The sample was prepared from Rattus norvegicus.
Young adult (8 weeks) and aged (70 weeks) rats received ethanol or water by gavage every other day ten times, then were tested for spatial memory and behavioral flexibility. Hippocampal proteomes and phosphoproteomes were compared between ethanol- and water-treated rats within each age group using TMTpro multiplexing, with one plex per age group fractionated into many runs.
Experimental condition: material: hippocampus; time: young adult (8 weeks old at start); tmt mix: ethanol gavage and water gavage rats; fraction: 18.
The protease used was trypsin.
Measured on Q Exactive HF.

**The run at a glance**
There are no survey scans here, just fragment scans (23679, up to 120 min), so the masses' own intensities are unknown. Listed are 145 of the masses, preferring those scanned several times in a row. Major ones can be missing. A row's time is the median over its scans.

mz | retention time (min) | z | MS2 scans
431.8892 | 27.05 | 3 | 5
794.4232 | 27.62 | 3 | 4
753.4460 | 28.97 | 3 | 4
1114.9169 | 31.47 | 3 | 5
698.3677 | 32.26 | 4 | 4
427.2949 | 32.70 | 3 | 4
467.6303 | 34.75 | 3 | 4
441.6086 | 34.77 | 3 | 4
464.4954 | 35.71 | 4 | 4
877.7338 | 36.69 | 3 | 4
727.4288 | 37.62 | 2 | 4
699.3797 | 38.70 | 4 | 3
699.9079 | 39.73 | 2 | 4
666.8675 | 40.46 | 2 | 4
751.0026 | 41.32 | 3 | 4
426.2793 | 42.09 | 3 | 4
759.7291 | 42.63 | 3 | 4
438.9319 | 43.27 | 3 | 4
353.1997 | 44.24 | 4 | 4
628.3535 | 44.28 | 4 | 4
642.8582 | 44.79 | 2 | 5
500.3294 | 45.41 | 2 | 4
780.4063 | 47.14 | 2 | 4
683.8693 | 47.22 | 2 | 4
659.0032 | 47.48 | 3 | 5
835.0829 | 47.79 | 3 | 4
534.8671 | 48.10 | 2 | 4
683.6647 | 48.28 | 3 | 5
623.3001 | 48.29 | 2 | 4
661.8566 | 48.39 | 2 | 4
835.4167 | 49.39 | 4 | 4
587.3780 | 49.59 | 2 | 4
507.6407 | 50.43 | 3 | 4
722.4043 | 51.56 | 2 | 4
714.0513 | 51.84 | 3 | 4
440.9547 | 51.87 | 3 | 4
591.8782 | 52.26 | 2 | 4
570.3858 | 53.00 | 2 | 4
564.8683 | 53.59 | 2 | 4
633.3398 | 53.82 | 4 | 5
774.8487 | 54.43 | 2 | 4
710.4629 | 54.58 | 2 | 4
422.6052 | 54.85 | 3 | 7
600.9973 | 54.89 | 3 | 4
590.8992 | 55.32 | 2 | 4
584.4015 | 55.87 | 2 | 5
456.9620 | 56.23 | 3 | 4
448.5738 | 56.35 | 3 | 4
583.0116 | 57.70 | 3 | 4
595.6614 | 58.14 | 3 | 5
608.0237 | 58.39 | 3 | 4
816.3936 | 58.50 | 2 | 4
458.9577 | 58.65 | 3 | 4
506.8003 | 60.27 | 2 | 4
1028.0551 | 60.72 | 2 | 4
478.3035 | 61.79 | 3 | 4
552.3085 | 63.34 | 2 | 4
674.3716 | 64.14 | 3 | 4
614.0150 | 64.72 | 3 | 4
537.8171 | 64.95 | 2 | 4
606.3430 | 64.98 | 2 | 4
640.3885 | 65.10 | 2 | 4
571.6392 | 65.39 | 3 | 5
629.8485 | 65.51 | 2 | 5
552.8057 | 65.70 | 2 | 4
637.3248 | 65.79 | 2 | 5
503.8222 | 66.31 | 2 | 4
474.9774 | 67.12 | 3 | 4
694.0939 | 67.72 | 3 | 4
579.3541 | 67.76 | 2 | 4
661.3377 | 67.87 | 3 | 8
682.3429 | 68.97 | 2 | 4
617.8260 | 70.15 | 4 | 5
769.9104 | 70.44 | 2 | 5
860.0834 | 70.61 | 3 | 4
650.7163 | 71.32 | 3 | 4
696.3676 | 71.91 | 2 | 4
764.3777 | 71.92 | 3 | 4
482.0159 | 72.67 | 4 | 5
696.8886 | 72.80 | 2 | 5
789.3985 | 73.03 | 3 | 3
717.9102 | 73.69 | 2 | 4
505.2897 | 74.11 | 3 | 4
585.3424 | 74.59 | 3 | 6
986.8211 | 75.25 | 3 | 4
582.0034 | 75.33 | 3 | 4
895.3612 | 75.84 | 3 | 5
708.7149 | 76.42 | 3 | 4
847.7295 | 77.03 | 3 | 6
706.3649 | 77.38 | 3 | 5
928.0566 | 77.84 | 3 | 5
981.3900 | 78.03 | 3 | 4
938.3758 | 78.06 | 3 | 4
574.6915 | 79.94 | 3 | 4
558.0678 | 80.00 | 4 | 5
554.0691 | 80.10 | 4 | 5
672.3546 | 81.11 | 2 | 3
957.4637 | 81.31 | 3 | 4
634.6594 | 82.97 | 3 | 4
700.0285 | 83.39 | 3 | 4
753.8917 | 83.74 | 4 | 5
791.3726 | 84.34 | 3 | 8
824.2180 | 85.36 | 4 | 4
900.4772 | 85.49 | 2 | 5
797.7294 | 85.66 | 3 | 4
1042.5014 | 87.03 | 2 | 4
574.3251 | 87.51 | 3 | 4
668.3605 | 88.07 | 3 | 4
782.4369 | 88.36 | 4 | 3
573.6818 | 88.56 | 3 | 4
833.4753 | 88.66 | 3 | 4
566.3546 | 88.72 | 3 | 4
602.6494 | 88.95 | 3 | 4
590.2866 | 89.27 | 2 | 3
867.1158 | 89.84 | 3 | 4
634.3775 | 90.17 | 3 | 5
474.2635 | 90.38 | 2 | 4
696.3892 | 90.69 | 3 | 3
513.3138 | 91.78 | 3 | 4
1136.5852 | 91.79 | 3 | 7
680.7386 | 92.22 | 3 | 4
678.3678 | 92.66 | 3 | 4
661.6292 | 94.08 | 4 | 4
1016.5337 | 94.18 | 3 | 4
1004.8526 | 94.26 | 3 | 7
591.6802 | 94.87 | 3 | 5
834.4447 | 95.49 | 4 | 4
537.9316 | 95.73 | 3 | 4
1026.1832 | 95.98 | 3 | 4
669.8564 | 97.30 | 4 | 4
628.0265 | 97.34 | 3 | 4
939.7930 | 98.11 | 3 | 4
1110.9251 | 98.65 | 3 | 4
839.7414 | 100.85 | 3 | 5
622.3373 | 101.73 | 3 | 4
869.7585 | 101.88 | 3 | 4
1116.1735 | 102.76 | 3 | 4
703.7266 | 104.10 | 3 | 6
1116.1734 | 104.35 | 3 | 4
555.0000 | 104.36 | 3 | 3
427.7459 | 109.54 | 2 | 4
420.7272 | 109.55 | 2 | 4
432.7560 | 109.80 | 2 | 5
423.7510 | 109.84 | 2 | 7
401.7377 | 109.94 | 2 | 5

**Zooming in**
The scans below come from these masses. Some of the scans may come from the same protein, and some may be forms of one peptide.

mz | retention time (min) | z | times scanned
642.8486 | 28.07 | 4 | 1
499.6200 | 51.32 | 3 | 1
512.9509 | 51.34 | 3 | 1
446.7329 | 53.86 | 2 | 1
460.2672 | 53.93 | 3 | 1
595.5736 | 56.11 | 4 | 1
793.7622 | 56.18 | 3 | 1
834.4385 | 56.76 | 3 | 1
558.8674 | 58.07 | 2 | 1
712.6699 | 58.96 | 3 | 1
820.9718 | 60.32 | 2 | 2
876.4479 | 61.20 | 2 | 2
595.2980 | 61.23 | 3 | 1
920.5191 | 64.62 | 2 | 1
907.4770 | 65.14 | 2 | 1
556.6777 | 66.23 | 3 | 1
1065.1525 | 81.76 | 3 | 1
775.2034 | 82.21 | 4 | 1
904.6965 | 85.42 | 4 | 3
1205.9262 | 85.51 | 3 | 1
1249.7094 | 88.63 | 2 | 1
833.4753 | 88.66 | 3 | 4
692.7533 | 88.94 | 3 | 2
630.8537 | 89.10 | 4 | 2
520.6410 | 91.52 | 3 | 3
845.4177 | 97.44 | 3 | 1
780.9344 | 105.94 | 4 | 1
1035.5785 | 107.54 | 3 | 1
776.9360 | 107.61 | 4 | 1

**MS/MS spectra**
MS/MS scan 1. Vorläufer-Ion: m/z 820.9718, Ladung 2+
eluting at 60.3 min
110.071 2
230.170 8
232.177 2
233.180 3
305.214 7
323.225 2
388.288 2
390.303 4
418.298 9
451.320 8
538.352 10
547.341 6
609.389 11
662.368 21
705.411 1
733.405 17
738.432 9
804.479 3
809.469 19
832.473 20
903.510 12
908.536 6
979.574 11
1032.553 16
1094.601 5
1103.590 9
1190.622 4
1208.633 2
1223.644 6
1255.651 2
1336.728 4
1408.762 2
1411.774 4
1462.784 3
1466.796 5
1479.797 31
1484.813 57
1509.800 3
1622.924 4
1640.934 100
Peptide matches:
1) [TMTpro]-LEDAVAEASK[TMTpro] | confident, 99%
Assigned peaks: [(305.214, "whole tag"), (390.303, "a1"), (418.298, "b1"), (451.320, "y1"), (538.352, "y2"), (547.341, "b2"), (609.389, "y3"), (662.368, "b3"), (705.411, "a4"), (733.405, "b4"), (738.432, "y4"), (804.479, "a5"), (809.469, "y5"), (832.473, "b5"), (903.510, "b6"), (908.536, "y6"), (979.574, "y7"), (1032.553, "b7"), (1094.601, "y8"), (1103.590, "b8"), (1190.622, "b9"), (1223.644, "y9"), (1640.934, "precursor")]

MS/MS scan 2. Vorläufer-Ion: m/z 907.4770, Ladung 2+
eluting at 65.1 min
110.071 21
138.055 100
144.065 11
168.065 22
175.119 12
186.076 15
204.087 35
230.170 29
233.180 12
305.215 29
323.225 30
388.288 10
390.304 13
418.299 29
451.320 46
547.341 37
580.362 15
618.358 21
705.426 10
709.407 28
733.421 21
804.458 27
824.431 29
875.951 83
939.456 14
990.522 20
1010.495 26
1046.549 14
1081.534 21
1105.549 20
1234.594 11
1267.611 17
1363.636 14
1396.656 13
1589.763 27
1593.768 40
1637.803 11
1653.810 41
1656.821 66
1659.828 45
Peptide matches:
1) [TMTpro]-LEWAADDEEK[TMTpro] | confident, 99%
Assigned peaks: [(305.215, "whole tag"), (390.304, "a1"), (418.299, "b1"), (451.320, "y1"), (547.341, "b2"), (580.362, "y2"), (705.426, "a3"), (709.407, "y3"), (733.421, "b3"), (804.458, "b4"), (824.431, "y4"), (939.456, "y5"), (990.522, "b6"), (1010.495, "y6"), (1081.534, "y7"), (1105.549, "b7"), (1234.594, "b8"), (1267.611, "y8"), (1363.636, "b9"), (1396.656, "y9")]

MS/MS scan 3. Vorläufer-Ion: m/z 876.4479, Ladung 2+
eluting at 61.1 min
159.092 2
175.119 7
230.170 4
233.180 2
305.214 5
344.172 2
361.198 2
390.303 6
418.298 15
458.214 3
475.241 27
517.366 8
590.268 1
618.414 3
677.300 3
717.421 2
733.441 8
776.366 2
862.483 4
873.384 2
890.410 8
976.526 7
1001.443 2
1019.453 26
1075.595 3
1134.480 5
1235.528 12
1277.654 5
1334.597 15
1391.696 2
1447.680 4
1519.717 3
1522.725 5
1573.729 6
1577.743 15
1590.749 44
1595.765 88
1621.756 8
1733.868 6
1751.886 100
Peptide matches:
1) [TMTpro]-LVTDENVSDNWR | confident, 99%
Assigned peaks: [(159.092, "imm(W)"), (175.119, "y1"), (305.214, "whole tag"), (344.172, "y2-NH3"), (361.198, "y2"), (390.303, "a1"), (418.298, "b1"), (458.214, "y3-NH3"), (475.241, "y3"), (517.366, "b2"), (590.268, "y4"), (618.414, "b3"), (677.300, "y5"), (733.441, "b4"), (776.366, "y6"), (862.483, "b5"), (873.384, "y7-NH3"), (890.410, "y7"), (976.526, "b6"), (1001.443, "y8-H2O"), (1019.453, "y8"), (1075.595, "b7"), (1134.480, "y9"), (1235.528, "y10"), (1277.654, "b9"), (1334.597, "y11"), (1391.696, "b10"), (1751.886, "precursor")]

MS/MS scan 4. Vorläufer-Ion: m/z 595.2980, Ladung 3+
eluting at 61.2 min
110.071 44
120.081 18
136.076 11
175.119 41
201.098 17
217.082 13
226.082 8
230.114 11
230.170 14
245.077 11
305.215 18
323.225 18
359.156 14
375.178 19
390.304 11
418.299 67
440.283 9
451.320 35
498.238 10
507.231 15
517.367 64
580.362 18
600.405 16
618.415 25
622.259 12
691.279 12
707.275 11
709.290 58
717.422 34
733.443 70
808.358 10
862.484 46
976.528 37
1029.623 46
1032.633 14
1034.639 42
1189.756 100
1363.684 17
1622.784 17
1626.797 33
Relative to scan 3, this peptide measures about 31.99 Da heavier. Recurring here: that scan's b1, b2, b3, b4, b5, b6 and y1. Shifted by that mass: that scan's y3 to 507.231, y4 to 622.259, y5 to 709.290, y6 to 808.358.
Peptide matches:
1) [TMTpro]-LVTDENVSDNW[Dioxidation]R | probable, 90%
Assigned peaks: [(175.119, "y1"), (217.082, "internal TD"), (245.077, "internal DE"), (305.215, "whole tag"), (375.178, "y2-H2O"), (390.304, "a1"), (418.299, "b1"), (507.231, "y3"), (517.367, "b2"), (600.405, "b3-H2O"), (618.415, "b3"), (622.259, "y4"), (691.279, "y5-H2O"), (709.290, "y5"), (733.443, "b4"), (808.358, "y6"), (862.484, "b5"), (976.528, "b6")]

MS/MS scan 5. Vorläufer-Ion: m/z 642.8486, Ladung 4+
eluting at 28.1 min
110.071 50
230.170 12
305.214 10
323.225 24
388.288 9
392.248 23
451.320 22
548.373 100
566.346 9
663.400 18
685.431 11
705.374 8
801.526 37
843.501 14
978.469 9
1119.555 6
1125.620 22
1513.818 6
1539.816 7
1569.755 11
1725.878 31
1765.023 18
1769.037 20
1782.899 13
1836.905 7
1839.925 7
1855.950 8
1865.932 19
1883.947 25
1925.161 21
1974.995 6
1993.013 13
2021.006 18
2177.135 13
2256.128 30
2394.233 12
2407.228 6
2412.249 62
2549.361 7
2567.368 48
Peptide matches:
1) [TMTpro]-SPSEGTDEK[TMTpro]AN[Deamidated]GTHPK[TMTpro] | probable, 95%
Assigned peaks: [(110.071, "imm(H)"), (305.214, "whole tag"), (392.248, "b1"), (451.320, "y1"), (548.373, "y2"), (685.431, "y3"), (705.374, "b4"), (843.501, "y5"), (978.469, "b7"), (1539.816, "b9"), (1725.878, "b11"), (1782.899, "b12"), (1855.950, "a13"), (1865.932, "b13-H2O"), (1883.947, "b13"), (1993.013, "a14"), (2021.006, "b14"), (2177.135, "y15")]

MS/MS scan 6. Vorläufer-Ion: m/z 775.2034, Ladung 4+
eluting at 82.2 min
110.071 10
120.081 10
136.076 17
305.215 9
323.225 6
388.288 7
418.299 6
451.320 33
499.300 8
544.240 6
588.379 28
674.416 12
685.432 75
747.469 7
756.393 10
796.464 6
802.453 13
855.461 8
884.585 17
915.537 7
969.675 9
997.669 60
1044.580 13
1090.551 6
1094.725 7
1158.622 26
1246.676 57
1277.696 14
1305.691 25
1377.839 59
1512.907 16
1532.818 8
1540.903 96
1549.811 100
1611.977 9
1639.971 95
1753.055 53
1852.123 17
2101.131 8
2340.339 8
Peptide matches:
1) [TMTpro]-FK[TMTpro]LPPGEYVLVPSTFEPHK[TMTpro] | confident, 99%
Assigned peaks: [(110.071, "imm(H)"), (120.081, "imm(F)"), (136.076, "imm(Y)"), (305.215, "whole tag"), (451.320, "y1"), (544.240, "internal PPGEY"), (588.379, "y2"), (685.432, "y3"), (796.464, "y4-H2O"), (884.585, "b2"), (969.675, "a3"), (997.669, "b3"), (1044.580, "y6-H2O"), (1094.725, "b4"), (1246.676, "y8"), (1377.839, "b7"), (1512.907, "a8"), (1540.903, "b8"), (1611.977, "a9"), (1639.971, "b9"), (1753.055, "b10"), (1852.123, "b11"), (2101.131, "y16")]

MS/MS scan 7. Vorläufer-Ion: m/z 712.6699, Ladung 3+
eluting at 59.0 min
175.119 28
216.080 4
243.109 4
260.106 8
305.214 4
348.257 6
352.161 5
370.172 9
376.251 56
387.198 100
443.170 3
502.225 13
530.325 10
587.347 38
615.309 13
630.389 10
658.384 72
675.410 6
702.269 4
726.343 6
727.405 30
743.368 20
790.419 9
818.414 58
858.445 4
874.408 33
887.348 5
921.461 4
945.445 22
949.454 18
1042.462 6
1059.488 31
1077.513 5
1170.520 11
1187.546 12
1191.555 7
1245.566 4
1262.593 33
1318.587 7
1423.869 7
Peptide matches:
1) [TMTpro]-APGGAC[Carbamidomethyl]MQNAMQLDPDR | confident, 99%
Assigned peaks: [(175.119, "y1"), (243.109, "internal QN"), (260.106, "internal MQ"), (305.214, "whole tag"), (348.257, "a1"), (370.172, "y3-NH3"), (376.251, "b1"), (387.198, "y3"), (443.170, "internal PGGAC[Carbamidomethyl]"), (502.225, "y4"), (530.325, "b3"), (587.347, "b4"), (615.309, "y5"), (630.389, "a5"), (658.384, "b5"), (726.343, "y6-NH3"), (743.368, "y6"), (790.419, "a6"), (818.414, "b6"), (874.408, "y7"), (921.461, "a7"), (945.445, "y8"), (949.454, "b7"), (1042.462, "y9-NH3"), (1059.488, "y9"), (1077.513, "b8"), (1170.520, "y10-NH3"), (1187.546, "y10"), (1191.555, "b9"), (1245.566, "b10-NH3"), (1262.593, "b10"), (1318.587, "y11")]

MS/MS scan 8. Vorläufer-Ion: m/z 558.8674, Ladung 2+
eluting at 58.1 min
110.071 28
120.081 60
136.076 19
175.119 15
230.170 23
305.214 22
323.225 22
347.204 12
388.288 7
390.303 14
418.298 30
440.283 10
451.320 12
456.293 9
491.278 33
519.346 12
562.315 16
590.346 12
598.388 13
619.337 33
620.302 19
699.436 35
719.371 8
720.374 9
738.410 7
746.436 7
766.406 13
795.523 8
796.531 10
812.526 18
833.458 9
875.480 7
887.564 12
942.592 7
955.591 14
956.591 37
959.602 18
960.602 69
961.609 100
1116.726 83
Peptide matches: no reliable match

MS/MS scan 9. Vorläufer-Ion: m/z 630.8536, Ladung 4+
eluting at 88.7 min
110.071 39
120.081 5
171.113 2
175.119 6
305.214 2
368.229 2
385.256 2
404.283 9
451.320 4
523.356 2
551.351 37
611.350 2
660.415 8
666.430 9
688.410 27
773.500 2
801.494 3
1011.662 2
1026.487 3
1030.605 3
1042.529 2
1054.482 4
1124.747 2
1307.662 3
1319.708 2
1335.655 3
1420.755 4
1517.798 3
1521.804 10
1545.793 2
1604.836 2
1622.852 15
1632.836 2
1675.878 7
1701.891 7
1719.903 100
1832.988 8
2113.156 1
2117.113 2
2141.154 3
Peptide matches:
1) [TMTpro]-VFHLPTTTFIGGQEPALPLR with a sodium ion in place of a proton (+21.982 Da); the site is not settled | probable, 90%
Assigned peaks: [(110.071, "imm(H)"), (120.081, "imm(F)"), (171.113, "internal IG"), (175.119, "y1"), (305.214, "whole tag"), (368.229, "y3-NH3"), (385.256, "y3"), (404.283, "b1"), (523.356, "a2"), (551.351, "b2"), (660.415, "a3"), (666.430, "y6"), (688.410, "b3"), (773.500, "a4"), (801.494, "b4"), (1042.529, "y10-NH3"), (1319.708, "y12"), (1420.755, "y13"), (1521.804, "y14"), (1604.836, "y15-H2O"), (1622.852, "y15"), (1701.891, "y16-H2O"), (1719.903, "y16"), (1832.988, "y17"), (2117.113, "y19")]

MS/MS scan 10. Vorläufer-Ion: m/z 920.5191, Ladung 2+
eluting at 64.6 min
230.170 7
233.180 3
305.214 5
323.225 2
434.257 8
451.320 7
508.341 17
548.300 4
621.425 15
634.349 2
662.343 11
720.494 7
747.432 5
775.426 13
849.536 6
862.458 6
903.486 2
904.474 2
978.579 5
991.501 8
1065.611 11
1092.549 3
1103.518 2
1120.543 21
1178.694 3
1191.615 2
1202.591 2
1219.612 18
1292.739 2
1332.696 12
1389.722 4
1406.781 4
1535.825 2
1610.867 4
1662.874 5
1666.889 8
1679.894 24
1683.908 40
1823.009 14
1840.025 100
Peptide matches:
1) [TMTpro]-ENNLSEEVLGK[TMTpro] | confident, 99%
Assigned peaks: [(305.214, "whole tag"), (434.257, "b1"), (451.320, "y1"), (508.341, "y2"), (548.300, "b2"), (621.425, "y3"), (634.349, "a3"), (662.343, "b3"), (720.494, "y4"), (747.432, "a4"), (775.426, "b4"), (849.536, "y5"), (862.458, "b5"), (978.579, "y6"), (991.501, "b6"), (1065.611, "y7"), (1092.549, "a7"), (1103.518, "b7-NH3"), (1120.543, "b7"), (1178.694, "y8"), (1191.615, "a8"), (1202.591, "b8-NH3"), (1219.612, "b8"), (1292.739, "y9"), (1332.696, "b9"), (1389.722, "b10"), (1406.781, "y10"), (1840.025, "precursor")]

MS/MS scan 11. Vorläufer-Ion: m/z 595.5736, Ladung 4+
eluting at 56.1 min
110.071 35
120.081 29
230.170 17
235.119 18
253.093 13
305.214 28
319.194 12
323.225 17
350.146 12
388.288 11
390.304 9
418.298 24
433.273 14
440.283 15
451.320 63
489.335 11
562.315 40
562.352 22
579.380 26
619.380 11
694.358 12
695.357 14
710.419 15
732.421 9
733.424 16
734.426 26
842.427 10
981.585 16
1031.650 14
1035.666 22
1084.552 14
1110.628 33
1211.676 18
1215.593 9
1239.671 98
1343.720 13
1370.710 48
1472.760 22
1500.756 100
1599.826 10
Peptide matches:
1) [TMTpro]-DK[TMTpro]EEEMEVAMQK[TMTpro] | confident, 99%
Assigned peaks: [(305.214, "whole tag"), (451.320, "y1"), (562.352, "y2-NH3"), (579.380, "y2"), (710.419, "y3"), (981.585, "b3"), (1110.628, "b4"), (1211.676, "a5"), (1239.671, "b5"), (1370.710, "b6")]

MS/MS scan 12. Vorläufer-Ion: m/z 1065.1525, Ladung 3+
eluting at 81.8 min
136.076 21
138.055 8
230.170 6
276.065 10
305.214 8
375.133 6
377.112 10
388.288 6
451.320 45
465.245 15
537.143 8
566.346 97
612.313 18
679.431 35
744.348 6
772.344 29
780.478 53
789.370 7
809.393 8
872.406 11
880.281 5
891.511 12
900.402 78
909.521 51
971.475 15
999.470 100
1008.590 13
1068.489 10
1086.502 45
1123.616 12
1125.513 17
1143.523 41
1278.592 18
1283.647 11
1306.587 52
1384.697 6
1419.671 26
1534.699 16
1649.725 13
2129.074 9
Peptide matches:
1) [TMTpro]-C[Carbamidomethyl]FC[Carbamidomethyl]QVSGYLDDC[Carbamidomethyl]TC[Carbamidomethyl]DVETIDK[TMTpro] | confident, 99%
Assigned peaks: [(136.076, "imm(Y)"), (276.065, "internal DC[Carbamidomethyl]"), (305.214, "whole tag"), (375.133, "internal C[Carbamidomethyl]DV"), (377.112, "internal DC[Carbamidomethyl]T"), (451.320, "y1"), (465.245, "b1"), (537.143, "internal DC[Carbamidomethyl]TC[Carbamidomethyl]"), (566.346, "y2"), (612.313, "b2"), (679.431, "y3"), (744.348, "a3"), (772.344, "b3"), (780.478, "y4"), (872.406, "a4"), (891.511, "y5-H2O"), (900.402, "b4"), (909.521, "y5"), (971.475, "a5"), (999.470, "b5"), (1008.590, "y6"), (1068.489, "b6-H2O"), (1086.502, "b6"), (1123.616, "y7"), (1125.513, "b7-H2O"), (1143.523, "b7"), (1278.592, "a8"), (1283.647, "y8"), (1306.587, "b8"), (1384.697, "y9"), (1419.671, "b9"), (1534.699, "b10"), (1649.725, "b11")]

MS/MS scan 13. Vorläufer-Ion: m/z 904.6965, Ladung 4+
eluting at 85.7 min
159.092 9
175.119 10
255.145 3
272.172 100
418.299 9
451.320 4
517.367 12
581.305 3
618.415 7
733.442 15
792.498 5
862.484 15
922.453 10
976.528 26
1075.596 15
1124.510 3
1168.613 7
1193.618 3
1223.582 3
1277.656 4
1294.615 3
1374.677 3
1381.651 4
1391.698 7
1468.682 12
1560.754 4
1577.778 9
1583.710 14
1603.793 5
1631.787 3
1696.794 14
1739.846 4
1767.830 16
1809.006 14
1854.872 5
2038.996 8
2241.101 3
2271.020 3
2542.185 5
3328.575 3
Peptide matches:
1) [TMTpro]-LVTDENVSDNWAIDSSAVSDWNVGRPPDPR | confident, 99%
Assigned peaks: [(159.092, "imm(W)"), (175.119, "y1"), (255.145, "y2-NH3"), (272.172, "y2"), (418.299, "b1"), (517.367, "b2"), (581.305, "y5"), (618.415, "b3"), (733.442, "b4"), (862.484, "b5"), (976.528, "b6"), (1075.596, "b7"), (1193.618, "y10"), (1277.656, "b9"), (1374.677, "b10-NH3"), (1391.698, "b10"), (1560.754, "b11-NH3"), (1577.778, "b11"), (1631.787, "b12-NH3"), (1739.846, "y16"), (1854.872, "y17"), (2038.996, "y19")]

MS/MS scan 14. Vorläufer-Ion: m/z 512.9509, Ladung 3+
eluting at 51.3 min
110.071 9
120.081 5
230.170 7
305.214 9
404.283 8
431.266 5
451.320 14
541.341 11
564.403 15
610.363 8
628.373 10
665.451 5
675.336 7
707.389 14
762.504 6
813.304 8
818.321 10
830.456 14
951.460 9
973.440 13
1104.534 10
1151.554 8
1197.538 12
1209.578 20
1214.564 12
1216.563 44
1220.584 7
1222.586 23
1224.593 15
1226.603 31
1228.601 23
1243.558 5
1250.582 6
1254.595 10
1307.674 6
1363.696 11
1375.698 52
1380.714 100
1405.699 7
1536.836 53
Peptide matches:
1) [TMTpro]-SLSDEDLK[TMTpro] and a sodium ion in place of a proton (+21.982 Da), position not fixed by the fragments | possible, 40%
Assigned peaks: [(305.214, "whole tag"), (451.320, "y1"), (564.403, "y2"), (707.389, "b4"), (830.456, "y4"), (973.440, "b6"), (1536.836, "precursor")]

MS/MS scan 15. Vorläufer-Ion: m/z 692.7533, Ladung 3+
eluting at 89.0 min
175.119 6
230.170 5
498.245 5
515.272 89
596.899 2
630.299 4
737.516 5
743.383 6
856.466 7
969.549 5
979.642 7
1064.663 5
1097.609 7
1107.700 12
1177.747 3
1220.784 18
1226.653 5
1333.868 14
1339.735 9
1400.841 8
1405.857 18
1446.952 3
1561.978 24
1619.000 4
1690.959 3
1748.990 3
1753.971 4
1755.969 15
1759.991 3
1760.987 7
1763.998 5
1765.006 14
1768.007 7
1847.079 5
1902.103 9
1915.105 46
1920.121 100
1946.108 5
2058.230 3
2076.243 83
Peptide matches:
1) [TMTpro]-K[TMTpro]LEQLLLDGPWR | confident, 99%
Assigned peaks: [(175.119, "y1"), (498.245, "y4-NH3"), (515.272, "y4"), (630.299, "y5"), (737.516, "b1"), (743.383, "y6"), (856.466, "y7"), (969.549, "y8"), (979.642, "b3"), (1097.609, "y9"), (1107.700, "b4"), (1220.784, "b5"), (1226.653, "y10"), (1333.868, "b6"), (1339.735, "y11"), (1446.952, "b7"), (1561.978, "b8"), (1619.000, "b9"), (2076.243, "precursor")]

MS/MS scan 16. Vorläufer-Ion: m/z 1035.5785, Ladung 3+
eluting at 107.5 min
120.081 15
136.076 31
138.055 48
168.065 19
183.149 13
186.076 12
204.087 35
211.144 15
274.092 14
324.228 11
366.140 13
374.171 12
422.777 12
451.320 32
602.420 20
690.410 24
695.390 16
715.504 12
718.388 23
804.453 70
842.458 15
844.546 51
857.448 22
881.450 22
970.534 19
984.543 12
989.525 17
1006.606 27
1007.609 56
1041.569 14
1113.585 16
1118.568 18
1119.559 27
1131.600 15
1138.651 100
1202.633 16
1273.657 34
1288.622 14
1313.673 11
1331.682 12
Peptide matches:
1) [TMTpro]-LAIIEYMPLLAGQLGVEFFDEK[TMTpro] | probable, 90%
Assigned peaks: [(120.081, "imm(F)"), (136.076, "imm(Y)"), (324.228, "internal PLL"), (451.320, "y1"), (602.420, "b3"), (695.390, "y3"), (715.504, "b4"), (842.458, "y4"), (844.546, "b5"), (989.525, "y5"), (1007.609, "b6"), (1118.568, "y6"), (1138.651, "b7")]

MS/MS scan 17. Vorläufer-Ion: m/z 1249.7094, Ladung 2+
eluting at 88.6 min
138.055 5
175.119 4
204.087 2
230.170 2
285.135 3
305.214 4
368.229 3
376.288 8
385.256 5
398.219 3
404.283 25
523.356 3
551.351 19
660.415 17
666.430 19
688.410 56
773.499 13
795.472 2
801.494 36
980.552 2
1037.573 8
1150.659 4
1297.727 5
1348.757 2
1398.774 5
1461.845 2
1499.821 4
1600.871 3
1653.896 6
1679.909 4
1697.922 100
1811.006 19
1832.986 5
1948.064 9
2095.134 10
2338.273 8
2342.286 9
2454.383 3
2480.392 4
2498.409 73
Relative to scan 9, this peptide measures about 21.98 Da lighter. The peaks in common include scan 9's b1, b2, b3, b4, y1, y3 and y6. Moved by the same mass: scan 9's y12 to 1297.727, y13 to 1398.774, y14 to 1499.821, y15 to 1600.871, y16 to 1697.922.
Peptide matches:
1) [TMTpro]-VFHLPTTTFIGGQEPALPLR | confident, 99%
Assigned peaks: [(175.119, "y1"), (285.135, "internal FH"), (305.214, "whole tag"), (368.229, "y3-NH3"), (376.288, "a1"), (385.256, "y3"), (398.219, "internal FHL"), (404.283, "b1"), (523.356, "a2"), (551.351, "b2"), (660.415, "a3"), (666.430, "y6"), (688.410, "b3"), (773.499, "a4"), (795.472, "y7"), (801.494, "b4"), (980.552, "y9"), (1037.573, "y10"), (1150.659, "y11"), (1297.727, "y12"), (1348.757, "b9"), (1398.774, "y13"), (1461.845, "b10"), (1499.821, "y14"), (1600.871, "y15"), (1679.909, "y16-H2O"), (1697.922, "y16"), (1811.006, "y17"), (1832.986, "b14"), (1948.064, "y18"), (2095.134, "y19"), (2498.409, "precursor")]

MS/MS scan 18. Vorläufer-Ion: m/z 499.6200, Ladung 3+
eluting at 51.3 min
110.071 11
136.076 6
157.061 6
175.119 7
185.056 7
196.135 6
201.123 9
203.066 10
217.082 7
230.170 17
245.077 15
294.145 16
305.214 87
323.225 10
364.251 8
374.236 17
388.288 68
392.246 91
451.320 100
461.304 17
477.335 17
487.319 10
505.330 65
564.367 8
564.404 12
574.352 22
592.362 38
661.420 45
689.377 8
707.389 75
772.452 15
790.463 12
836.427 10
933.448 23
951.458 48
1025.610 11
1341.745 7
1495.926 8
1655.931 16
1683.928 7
Peptide matches: none found

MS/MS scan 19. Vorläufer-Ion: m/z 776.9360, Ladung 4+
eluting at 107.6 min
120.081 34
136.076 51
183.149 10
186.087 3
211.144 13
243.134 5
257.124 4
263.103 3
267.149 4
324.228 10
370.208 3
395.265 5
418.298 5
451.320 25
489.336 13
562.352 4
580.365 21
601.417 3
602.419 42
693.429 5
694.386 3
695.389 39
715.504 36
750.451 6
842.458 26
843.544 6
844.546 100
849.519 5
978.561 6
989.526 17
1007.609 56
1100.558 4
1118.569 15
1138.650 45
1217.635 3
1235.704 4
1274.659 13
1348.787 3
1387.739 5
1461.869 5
Same neutral mass as scan 16, in a different charge state and at about the same time. Shared peaks include scan 16's b5, b6, b7, y1, y3, y4, y5 and y6.
Peptide matches:
1) [TMTpro]-LAIIEYMPLLAGQLGVEFFDEK[TMTpro] | confident, 99%
Assigned peaks: [(120.081, "imm(F)"), (136.076, "imm(Y)"), (183.149, "internal PL-CO"), (186.087, "internal GQ"), (211.144, "internal PL"), (243.134, "internal IE"), (257.124, "internal AGQ"), (263.103, "internal FD"), (324.228, "internal PLL"), (370.208, "internal LAGQ"), (395.265, "internal PLLA"), (418.298, "b1"), (451.320, "y1"), (489.336, "b2"), (562.352, "y2-H2O"), (580.365, "y2"), (602.419, "b3"), (695.389, "y3"), (715.504, "b4"), (842.458, "y4"), (844.546, "b5"), (989.526, "y5"), (1007.609, "b6"), (1100.558, "y6-H2O"), (1118.569, "y6"), (1138.650, "b7"), (1217.635, "y7"), (1235.704, "b8"), (1274.659, "y8"), (1348.787, "b9"), (1387.739, "y9"), (1461.869, "b10")]

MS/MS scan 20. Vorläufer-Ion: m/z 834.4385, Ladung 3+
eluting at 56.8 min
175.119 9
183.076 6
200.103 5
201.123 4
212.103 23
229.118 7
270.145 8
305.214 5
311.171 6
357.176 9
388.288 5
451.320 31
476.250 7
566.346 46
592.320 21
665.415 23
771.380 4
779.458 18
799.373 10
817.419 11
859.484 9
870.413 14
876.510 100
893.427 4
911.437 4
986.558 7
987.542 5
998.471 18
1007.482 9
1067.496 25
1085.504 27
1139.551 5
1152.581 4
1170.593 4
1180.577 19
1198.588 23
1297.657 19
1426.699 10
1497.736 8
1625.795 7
Peptide matches:
1) SSLATMAHAQSLVEAQPNVDK[TMTpro] | confident, 99%
Assigned peaks: [(200.103, "internal AQ"), (201.123, "internal SL"), (212.103, "internal PN"), (229.118, "internal VE"), (270.145, "b3-H2O"), (305.214, "whole tag"), (311.171, "internal PNV"), (451.320, "y1"), (566.346, "y2"), (665.415, "y3"), (771.380, "a8"), (779.458, "y4"), (799.373, "b8"), (859.484, "y5-NH3"), (870.413, "b9"), (876.510, "y5"), (986.558, "y6-H2O"), (987.542, "y6-NH3"), (998.471, "b10"), (1067.496, "b11-H2O"), (1085.504, "b11"), (1170.593, "a12"), (1180.577, "b12-H2O"), (1198.588, "b12"), (1297.657, "b13"), (1426.699, "b14"), (1497.736, "b15"), (1625.795, "b16")]

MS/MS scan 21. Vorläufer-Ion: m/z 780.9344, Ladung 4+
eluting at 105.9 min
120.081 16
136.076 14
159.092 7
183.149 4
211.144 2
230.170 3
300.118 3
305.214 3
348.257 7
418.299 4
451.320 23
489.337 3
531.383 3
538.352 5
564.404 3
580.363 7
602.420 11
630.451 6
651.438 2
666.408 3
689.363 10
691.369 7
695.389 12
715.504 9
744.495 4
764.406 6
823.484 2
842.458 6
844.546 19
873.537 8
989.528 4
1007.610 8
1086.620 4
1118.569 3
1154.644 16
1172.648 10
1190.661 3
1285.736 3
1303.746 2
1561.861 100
Compared with scan 19, the neutral mass is about 15.99 Da heavier. Shared peaks include that scan's b5, b6, y1, y2, y3, y4, y5 and y6. Moved by the same mass: that scan's b7 to 1154.644.
Peptide matches:
1) [TMTpro]-LAIIEYM[Oxidation]PLLAGQLGVEFFDEK[TMTpro] | confident, 99%
Assigned peaks: [(120.081, "imm(F)"), (136.076, "imm(Y)"), (183.149, "internal PL-CO"), (211.144, "internal PL"), (305.214, "whole tag"), (418.299, "b1"), (451.320, "y1"), (489.337, "b2"), (580.363, "y2"), (602.420, "b3"), (695.389, "y3"), (715.504, "b4"), (842.458, "y4"), (844.546, "b5"), (989.528, "y5"), (1007.610, "b6"), (1118.569, "y6"), (1154.644, "b7")]

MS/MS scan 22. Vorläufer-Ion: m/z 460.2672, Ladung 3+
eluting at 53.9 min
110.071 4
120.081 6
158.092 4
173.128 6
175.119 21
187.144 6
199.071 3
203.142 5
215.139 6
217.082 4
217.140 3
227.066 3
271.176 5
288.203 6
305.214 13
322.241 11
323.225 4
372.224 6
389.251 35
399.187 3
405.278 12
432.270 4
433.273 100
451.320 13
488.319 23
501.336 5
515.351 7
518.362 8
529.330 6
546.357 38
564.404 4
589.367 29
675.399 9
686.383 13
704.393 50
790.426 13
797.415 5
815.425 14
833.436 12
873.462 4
Peptide matches:
1) [TMTpro]-QLEDTVTLR | confident, 99%
Assigned peaks: [(158.092, "y1-NH3"), (175.119, "y1"), (187.144, "internal TL-CO"), (199.071, "internal DT-H2O"), (215.139, "internal TL"), (217.082, "internal DT"), (271.176, "y2-NH3"), (288.203, "y2"), (305.214, "whole tag"), (372.224, "y3-NH3"), (389.251, "y3"), (405.278, "a1"), (433.273, "b1"), (488.319, "y4"), (518.362, "a2"), (529.330, "b2-NH3"), (546.357, "b2"), (589.367, "y5"), (675.399, "b3"), (686.383, "y6-H2O"), (704.393, "y6"), (790.426, "b4"), (815.425, "y7-H2O"), (833.436, "y7"), (873.462, "b5-H2O")]

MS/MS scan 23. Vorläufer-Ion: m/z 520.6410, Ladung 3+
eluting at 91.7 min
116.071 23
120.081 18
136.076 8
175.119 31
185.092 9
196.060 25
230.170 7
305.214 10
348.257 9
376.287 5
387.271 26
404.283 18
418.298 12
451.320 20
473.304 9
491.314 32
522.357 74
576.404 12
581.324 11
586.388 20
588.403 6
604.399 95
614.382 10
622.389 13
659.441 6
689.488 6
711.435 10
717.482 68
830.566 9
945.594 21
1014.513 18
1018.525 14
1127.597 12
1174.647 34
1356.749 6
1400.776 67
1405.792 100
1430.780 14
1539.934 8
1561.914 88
Peptide matches: unidentified

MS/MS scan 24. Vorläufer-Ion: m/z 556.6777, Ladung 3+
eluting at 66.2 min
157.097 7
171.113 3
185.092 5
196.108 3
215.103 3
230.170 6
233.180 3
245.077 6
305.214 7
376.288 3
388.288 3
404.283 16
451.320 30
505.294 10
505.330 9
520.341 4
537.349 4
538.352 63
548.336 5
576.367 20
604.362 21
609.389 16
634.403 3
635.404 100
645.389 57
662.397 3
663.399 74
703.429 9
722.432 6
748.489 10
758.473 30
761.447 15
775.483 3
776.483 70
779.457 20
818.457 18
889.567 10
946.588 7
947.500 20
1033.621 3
Peptide matches:
1) [TMTpro]-VTASLLGSPSK[TMTpro] | confident, 99%
Assigned peaks: [(157.097, "internal SP-CO"), (171.113, "internal LG"), (185.092, "internal SP"), (305.214, "whole tag"), (376.288, "a1"), (404.283, "b1"), (451.320, "y1"), (505.330, "b2"), (520.341, "y2-H2O"), (538.352, "y2"), (576.367, "b3"), (635.404, "y3"), (645.389, "b4-H2O"), (663.399, "b4"), (722.432, "y4"), (748.489, "a5"), (758.473, "b5-H2O"), (761.447, "y5-H2O"), (776.483, "b5"), (779.457, "y5"), (889.567, "b6"), (946.588, "b7"), (1033.621, "b8")]

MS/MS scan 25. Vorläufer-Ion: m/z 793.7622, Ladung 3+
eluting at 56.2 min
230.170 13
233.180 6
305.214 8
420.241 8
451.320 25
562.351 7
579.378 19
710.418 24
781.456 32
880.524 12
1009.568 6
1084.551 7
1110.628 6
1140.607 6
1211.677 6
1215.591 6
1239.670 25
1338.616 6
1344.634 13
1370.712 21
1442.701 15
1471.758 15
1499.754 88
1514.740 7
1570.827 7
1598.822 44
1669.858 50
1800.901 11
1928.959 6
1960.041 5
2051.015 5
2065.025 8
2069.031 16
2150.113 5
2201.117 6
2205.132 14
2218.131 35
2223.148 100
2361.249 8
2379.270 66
The same neutral mass as scan 11, at another charge and at about the same time. Shared peaks include scan 11's b4, b5, b6, y1, y2 and y3.
Peptide matches:
1) [TMTpro]-DK[TMTpro]EEEMEVAMQK[TMTpro] | confident, 99%
Assigned peaks: [(305.214, "whole tag"), (420.241, "b1"), (451.320, "y1"), (562.351, "y2-NH3"), (579.378, "y2"), (710.418, "y3"), (781.456, "y4"), (880.524, "y5"), (1009.568, "y6"), (1110.628, "b4"), (1140.607, "y7"), (1211.677, "a5"), (1239.670, "b5"), (1370.712, "b6"), (1471.758, "a7"), (1499.754, "b7"), (1570.827, "a8"), (1598.822, "b8"), (1669.858, "b9"), (1800.901, "b10"), (1928.959, "b11"), (1960.041, "y11"), (2379.270, "precursor")]

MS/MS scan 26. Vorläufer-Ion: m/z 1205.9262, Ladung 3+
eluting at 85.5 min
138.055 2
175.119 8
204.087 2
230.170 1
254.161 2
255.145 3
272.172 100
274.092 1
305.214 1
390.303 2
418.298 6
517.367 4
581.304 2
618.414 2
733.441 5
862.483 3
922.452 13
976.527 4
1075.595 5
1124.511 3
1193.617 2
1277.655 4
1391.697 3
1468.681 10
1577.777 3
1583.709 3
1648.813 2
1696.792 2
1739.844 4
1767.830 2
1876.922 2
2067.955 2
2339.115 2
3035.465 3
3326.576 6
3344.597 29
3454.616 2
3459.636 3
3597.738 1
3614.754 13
The same neutral mass as scan 13, in a different charge state and at about the same time. Recurring here: scan 13's b9, b10, b11, y1, y2, y5, y10 and y16.
Peptide matches:
1) [TMTpro]-LVTDENVSDNWAIDSSAVSDWNVGRPPDPR | confident, 99%
Assigned peaks: [(175.119, "y1"), (254.161, "y2-H2O"), (255.145, "y2-NH3"), (272.172, "y2"), (305.214, "whole tag"), (390.303, "a1"), (418.298, "b1"), (517.367, "b2"), (581.304, "y5"), (618.414, "b3"), (733.441, "b4"), (862.483, "b5"), (976.527, "b6"), (1075.595, "b7"), (1193.617, "y10"), (1277.655, "b9"), (1391.697, "b10"), (1577.777, "b11"), (1648.813, "b12"), (1739.844, "y16"), (1876.922, "b14"), (2339.115, "y21"), (3035.465, "b25"), (3326.576, "b28-H2O"), (3344.597, "b28")]

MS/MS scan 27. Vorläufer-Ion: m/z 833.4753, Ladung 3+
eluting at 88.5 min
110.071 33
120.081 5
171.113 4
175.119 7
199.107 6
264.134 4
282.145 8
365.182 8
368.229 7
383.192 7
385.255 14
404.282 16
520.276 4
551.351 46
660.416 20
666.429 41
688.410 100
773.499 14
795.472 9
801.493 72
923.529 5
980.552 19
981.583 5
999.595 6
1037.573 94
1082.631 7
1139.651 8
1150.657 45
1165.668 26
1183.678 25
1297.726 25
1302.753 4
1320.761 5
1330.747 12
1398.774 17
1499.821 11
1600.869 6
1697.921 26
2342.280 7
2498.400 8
Same neutral mass as scan 17, in a different charge state and at about the same time. The peaks in common include that scan's y9, y10, y11, y12, y13, y14, y15 and y16.
Peptide matches:
1) [TMTpro]-VFHLPTTTFIGGQEPALPLR | confident, 99%
Assigned peaks: [(110.071, "imm(H)"), (120.081, "imm(F)"), (171.113, "internal IG"), (175.119, "y1"), (199.107, "internal PT"), (368.229, "y3-NH3"), (385.255, "y3"), (404.282, "b1"), (551.351, "b2"), (660.416, "a3"), (666.429, "y6"), (688.410, "b3"), (773.499, "a4"), (795.472, "y7"), (801.493, "b4"), (923.529, "y8"), (980.552, "y9"), (981.583, "b6-H2O"), (999.595, "b6"), (1037.573, "y10"), (1082.631, "b7-H2O"), (1150.657, "y11"), (1183.678, "b8-H2O"), (1297.726, "y12"), (1330.747, "b9-H2O"), (1398.774, "y13"), (1499.821, "y14"), (1600.869, "y15"), (1697.921, "y16"), (2498.400, "precursor")]

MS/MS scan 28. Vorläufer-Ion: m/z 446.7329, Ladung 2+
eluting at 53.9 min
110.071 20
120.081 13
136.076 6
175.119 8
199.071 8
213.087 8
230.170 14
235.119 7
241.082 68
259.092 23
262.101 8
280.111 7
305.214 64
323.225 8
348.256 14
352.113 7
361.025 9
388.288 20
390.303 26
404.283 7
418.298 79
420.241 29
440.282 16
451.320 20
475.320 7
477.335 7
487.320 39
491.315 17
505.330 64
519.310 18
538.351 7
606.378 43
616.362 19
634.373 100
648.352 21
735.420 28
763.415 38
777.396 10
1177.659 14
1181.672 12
Peptide matches: no confident match

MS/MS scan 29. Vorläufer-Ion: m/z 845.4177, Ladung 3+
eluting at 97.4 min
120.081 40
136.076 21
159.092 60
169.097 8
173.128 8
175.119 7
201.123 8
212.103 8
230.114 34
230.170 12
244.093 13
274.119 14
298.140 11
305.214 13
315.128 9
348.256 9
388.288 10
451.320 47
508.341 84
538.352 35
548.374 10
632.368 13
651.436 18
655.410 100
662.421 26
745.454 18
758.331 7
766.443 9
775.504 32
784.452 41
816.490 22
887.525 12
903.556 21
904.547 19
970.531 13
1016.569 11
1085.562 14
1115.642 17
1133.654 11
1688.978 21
Peptide matches:
1) DSLGSFSIQDASLQDWEFGK[TMTpro] | probable, 90%
Assigned peaks: [(120.081, "imm(F)"), (159.092, "imm(W)"), (173.128, "internal SL-CO"), (201.123, "internal SL"), (244.093, "internal QD"), (298.140, "b3-H2O"), (305.214, "whole tag"), (315.128, "internal QDA"), (451.320, "y1"), (508.341, "y2"), (655.410, "y3"), (766.443, "y4-H2O"), (784.452, "y4"), (970.531, "y5"), (1085.562, "y6")]

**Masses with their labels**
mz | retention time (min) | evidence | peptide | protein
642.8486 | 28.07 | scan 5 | [TMTpro]-SPSEGTDEK[TMTpro]AN[Deamidated]GTHPK[TMTpro] | Psd3
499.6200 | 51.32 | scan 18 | unknown | -
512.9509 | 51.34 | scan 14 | [TMTpro]-SLSDEDLK[TMTpro] and a sodium ion in place of a proton (+21.982 Da), position not fixed by the fragments (only a guess) | Psd3, if the peptide is right
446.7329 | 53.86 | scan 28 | unknown | -
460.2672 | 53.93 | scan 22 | [TMTpro]-QLEDTVTLR | Cdc42bpb
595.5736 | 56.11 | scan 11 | [TMTpro]-DK[TMTpro]EEEMEVAMQK[TMTpro] | Cdc42bpb
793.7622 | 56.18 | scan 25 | [TMTpro]-DK[TMTpro]EEEMEVAMQK[TMTpro] | Cdc42bpb
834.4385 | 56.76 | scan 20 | SSLATMAHAQSLVEAQPNVDK[TMTpro] | Ogdh
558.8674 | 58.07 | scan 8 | unknown | -
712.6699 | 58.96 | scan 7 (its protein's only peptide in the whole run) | [TMTpro]-APGGAC[Carbamidomethyl]MQNAMQLDPDR | Adprh (rests on one peptide)
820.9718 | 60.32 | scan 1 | [TMTpro]-LEDAVAEASK[TMTpro] | Cdc42bpb
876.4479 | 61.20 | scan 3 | [TMTpro]-LVTDENVSDNWR | Acp1
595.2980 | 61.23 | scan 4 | [TMTpro]-LVTDENVSDNW[Dioxidation]R | Acp1
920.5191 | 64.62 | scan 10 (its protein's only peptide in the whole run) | [TMTpro]-ENNLSEEVLGK[TMTpro] | Dlgap4 (rests on one peptide)
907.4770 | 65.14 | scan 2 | [TMTpro]-LEWAADDEEK[TMTpro] | Psd3
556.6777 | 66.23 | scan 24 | [TMTpro]-VTASLLGSPSK[TMTpro] | Cdc42bpb
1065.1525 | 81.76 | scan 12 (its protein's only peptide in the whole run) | [TMTpro]-C[Carbamidomethyl]FC[Carbamidomethyl]QVSGYLDDC[Carbamidomethyl]TC[Carbamidomethyl]DVETIDK[TMTpro] | Ero1a (rests on one peptide)
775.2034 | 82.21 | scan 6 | [TMTpro]-FK[TMTpro]LPPGEYVLVPSTFEPHK[TMTpro] | Capn2
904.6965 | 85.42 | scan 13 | [TMTpro]-LVTDENVSDNWAIDSSAVSDWNVGRPPDPR | a variant or close relative of Acp1
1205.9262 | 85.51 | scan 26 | [TMTpro]-LVTDENVSDNWAIDSSAVSDWNVGRPPDPR | a variant or close relative of Acp1
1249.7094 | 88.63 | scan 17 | [TMTpro]-VFHLPTTTFIGGQEPALPLR | Ogdh
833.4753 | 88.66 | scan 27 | [TMTpro]-VFHLPTTTFIGGQEPALPLR | Ogdh
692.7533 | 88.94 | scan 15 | [TMTpro]-K[TMTpro]LEQLLLDGPWR | Cdc42bpb
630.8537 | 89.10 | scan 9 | [TMTpro]-VFHLPTTTFIGGQEPALPLR, carrying a sodium ion in place of a proton (+21.982 Da) at an undetermined site | Ogdh
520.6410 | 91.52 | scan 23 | unknown | -
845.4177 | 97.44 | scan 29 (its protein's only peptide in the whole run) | DSLGSFSIQDASLQDWEFGK[TMTpro] | Tnks1bp1 (rests on one peptide)
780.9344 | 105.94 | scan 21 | [TMTpro]-LAIIEYM[Oxidation]PLLAGQLGVEFFDEK[TMTpro] | Ppp2r1a
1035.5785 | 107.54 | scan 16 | [TMTpro]-LAIIEYMPLLAGQLGVEFFDEK[TMTpro] | Ppp2r1a
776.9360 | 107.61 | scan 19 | [TMTpro]-LAIIEYMPLLAGQLGVEFFDEK[TMTpro] | Ppp2r1a

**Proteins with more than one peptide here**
- Scans 1, 11, 15, 22, 24 and 25: 5 peptides of Serine/threonine-protein kinase MRCK beta (Cdc42bpb, Q7TT49). These scans cover residues 9-20, 510-518, 600-611, 633-642 and 1179-1189 of its 1713 residues.
- Scans 2 and 5: 2 peptides of Pleckstrin and Sec7 domain containing 3 (Psd3, D4A404). These scans cover residues 64-73 and 76-91 of its 376 residues. Scan 14 may belong here too.
- Scans 3, 4, 13 and 26: 2 peptides of Low molecular weight phosphotyrosine protein phosphatase (Acp1, P41498) or of its close relatives.
- Scans 9, 17, 20 and 27: 2 peptides of 2-oxoglutarate dehydrogenase complex component E1 (Ogdh, Q5XI78). These scans cover residues 102-122 and 185-204 of its 1023 residues.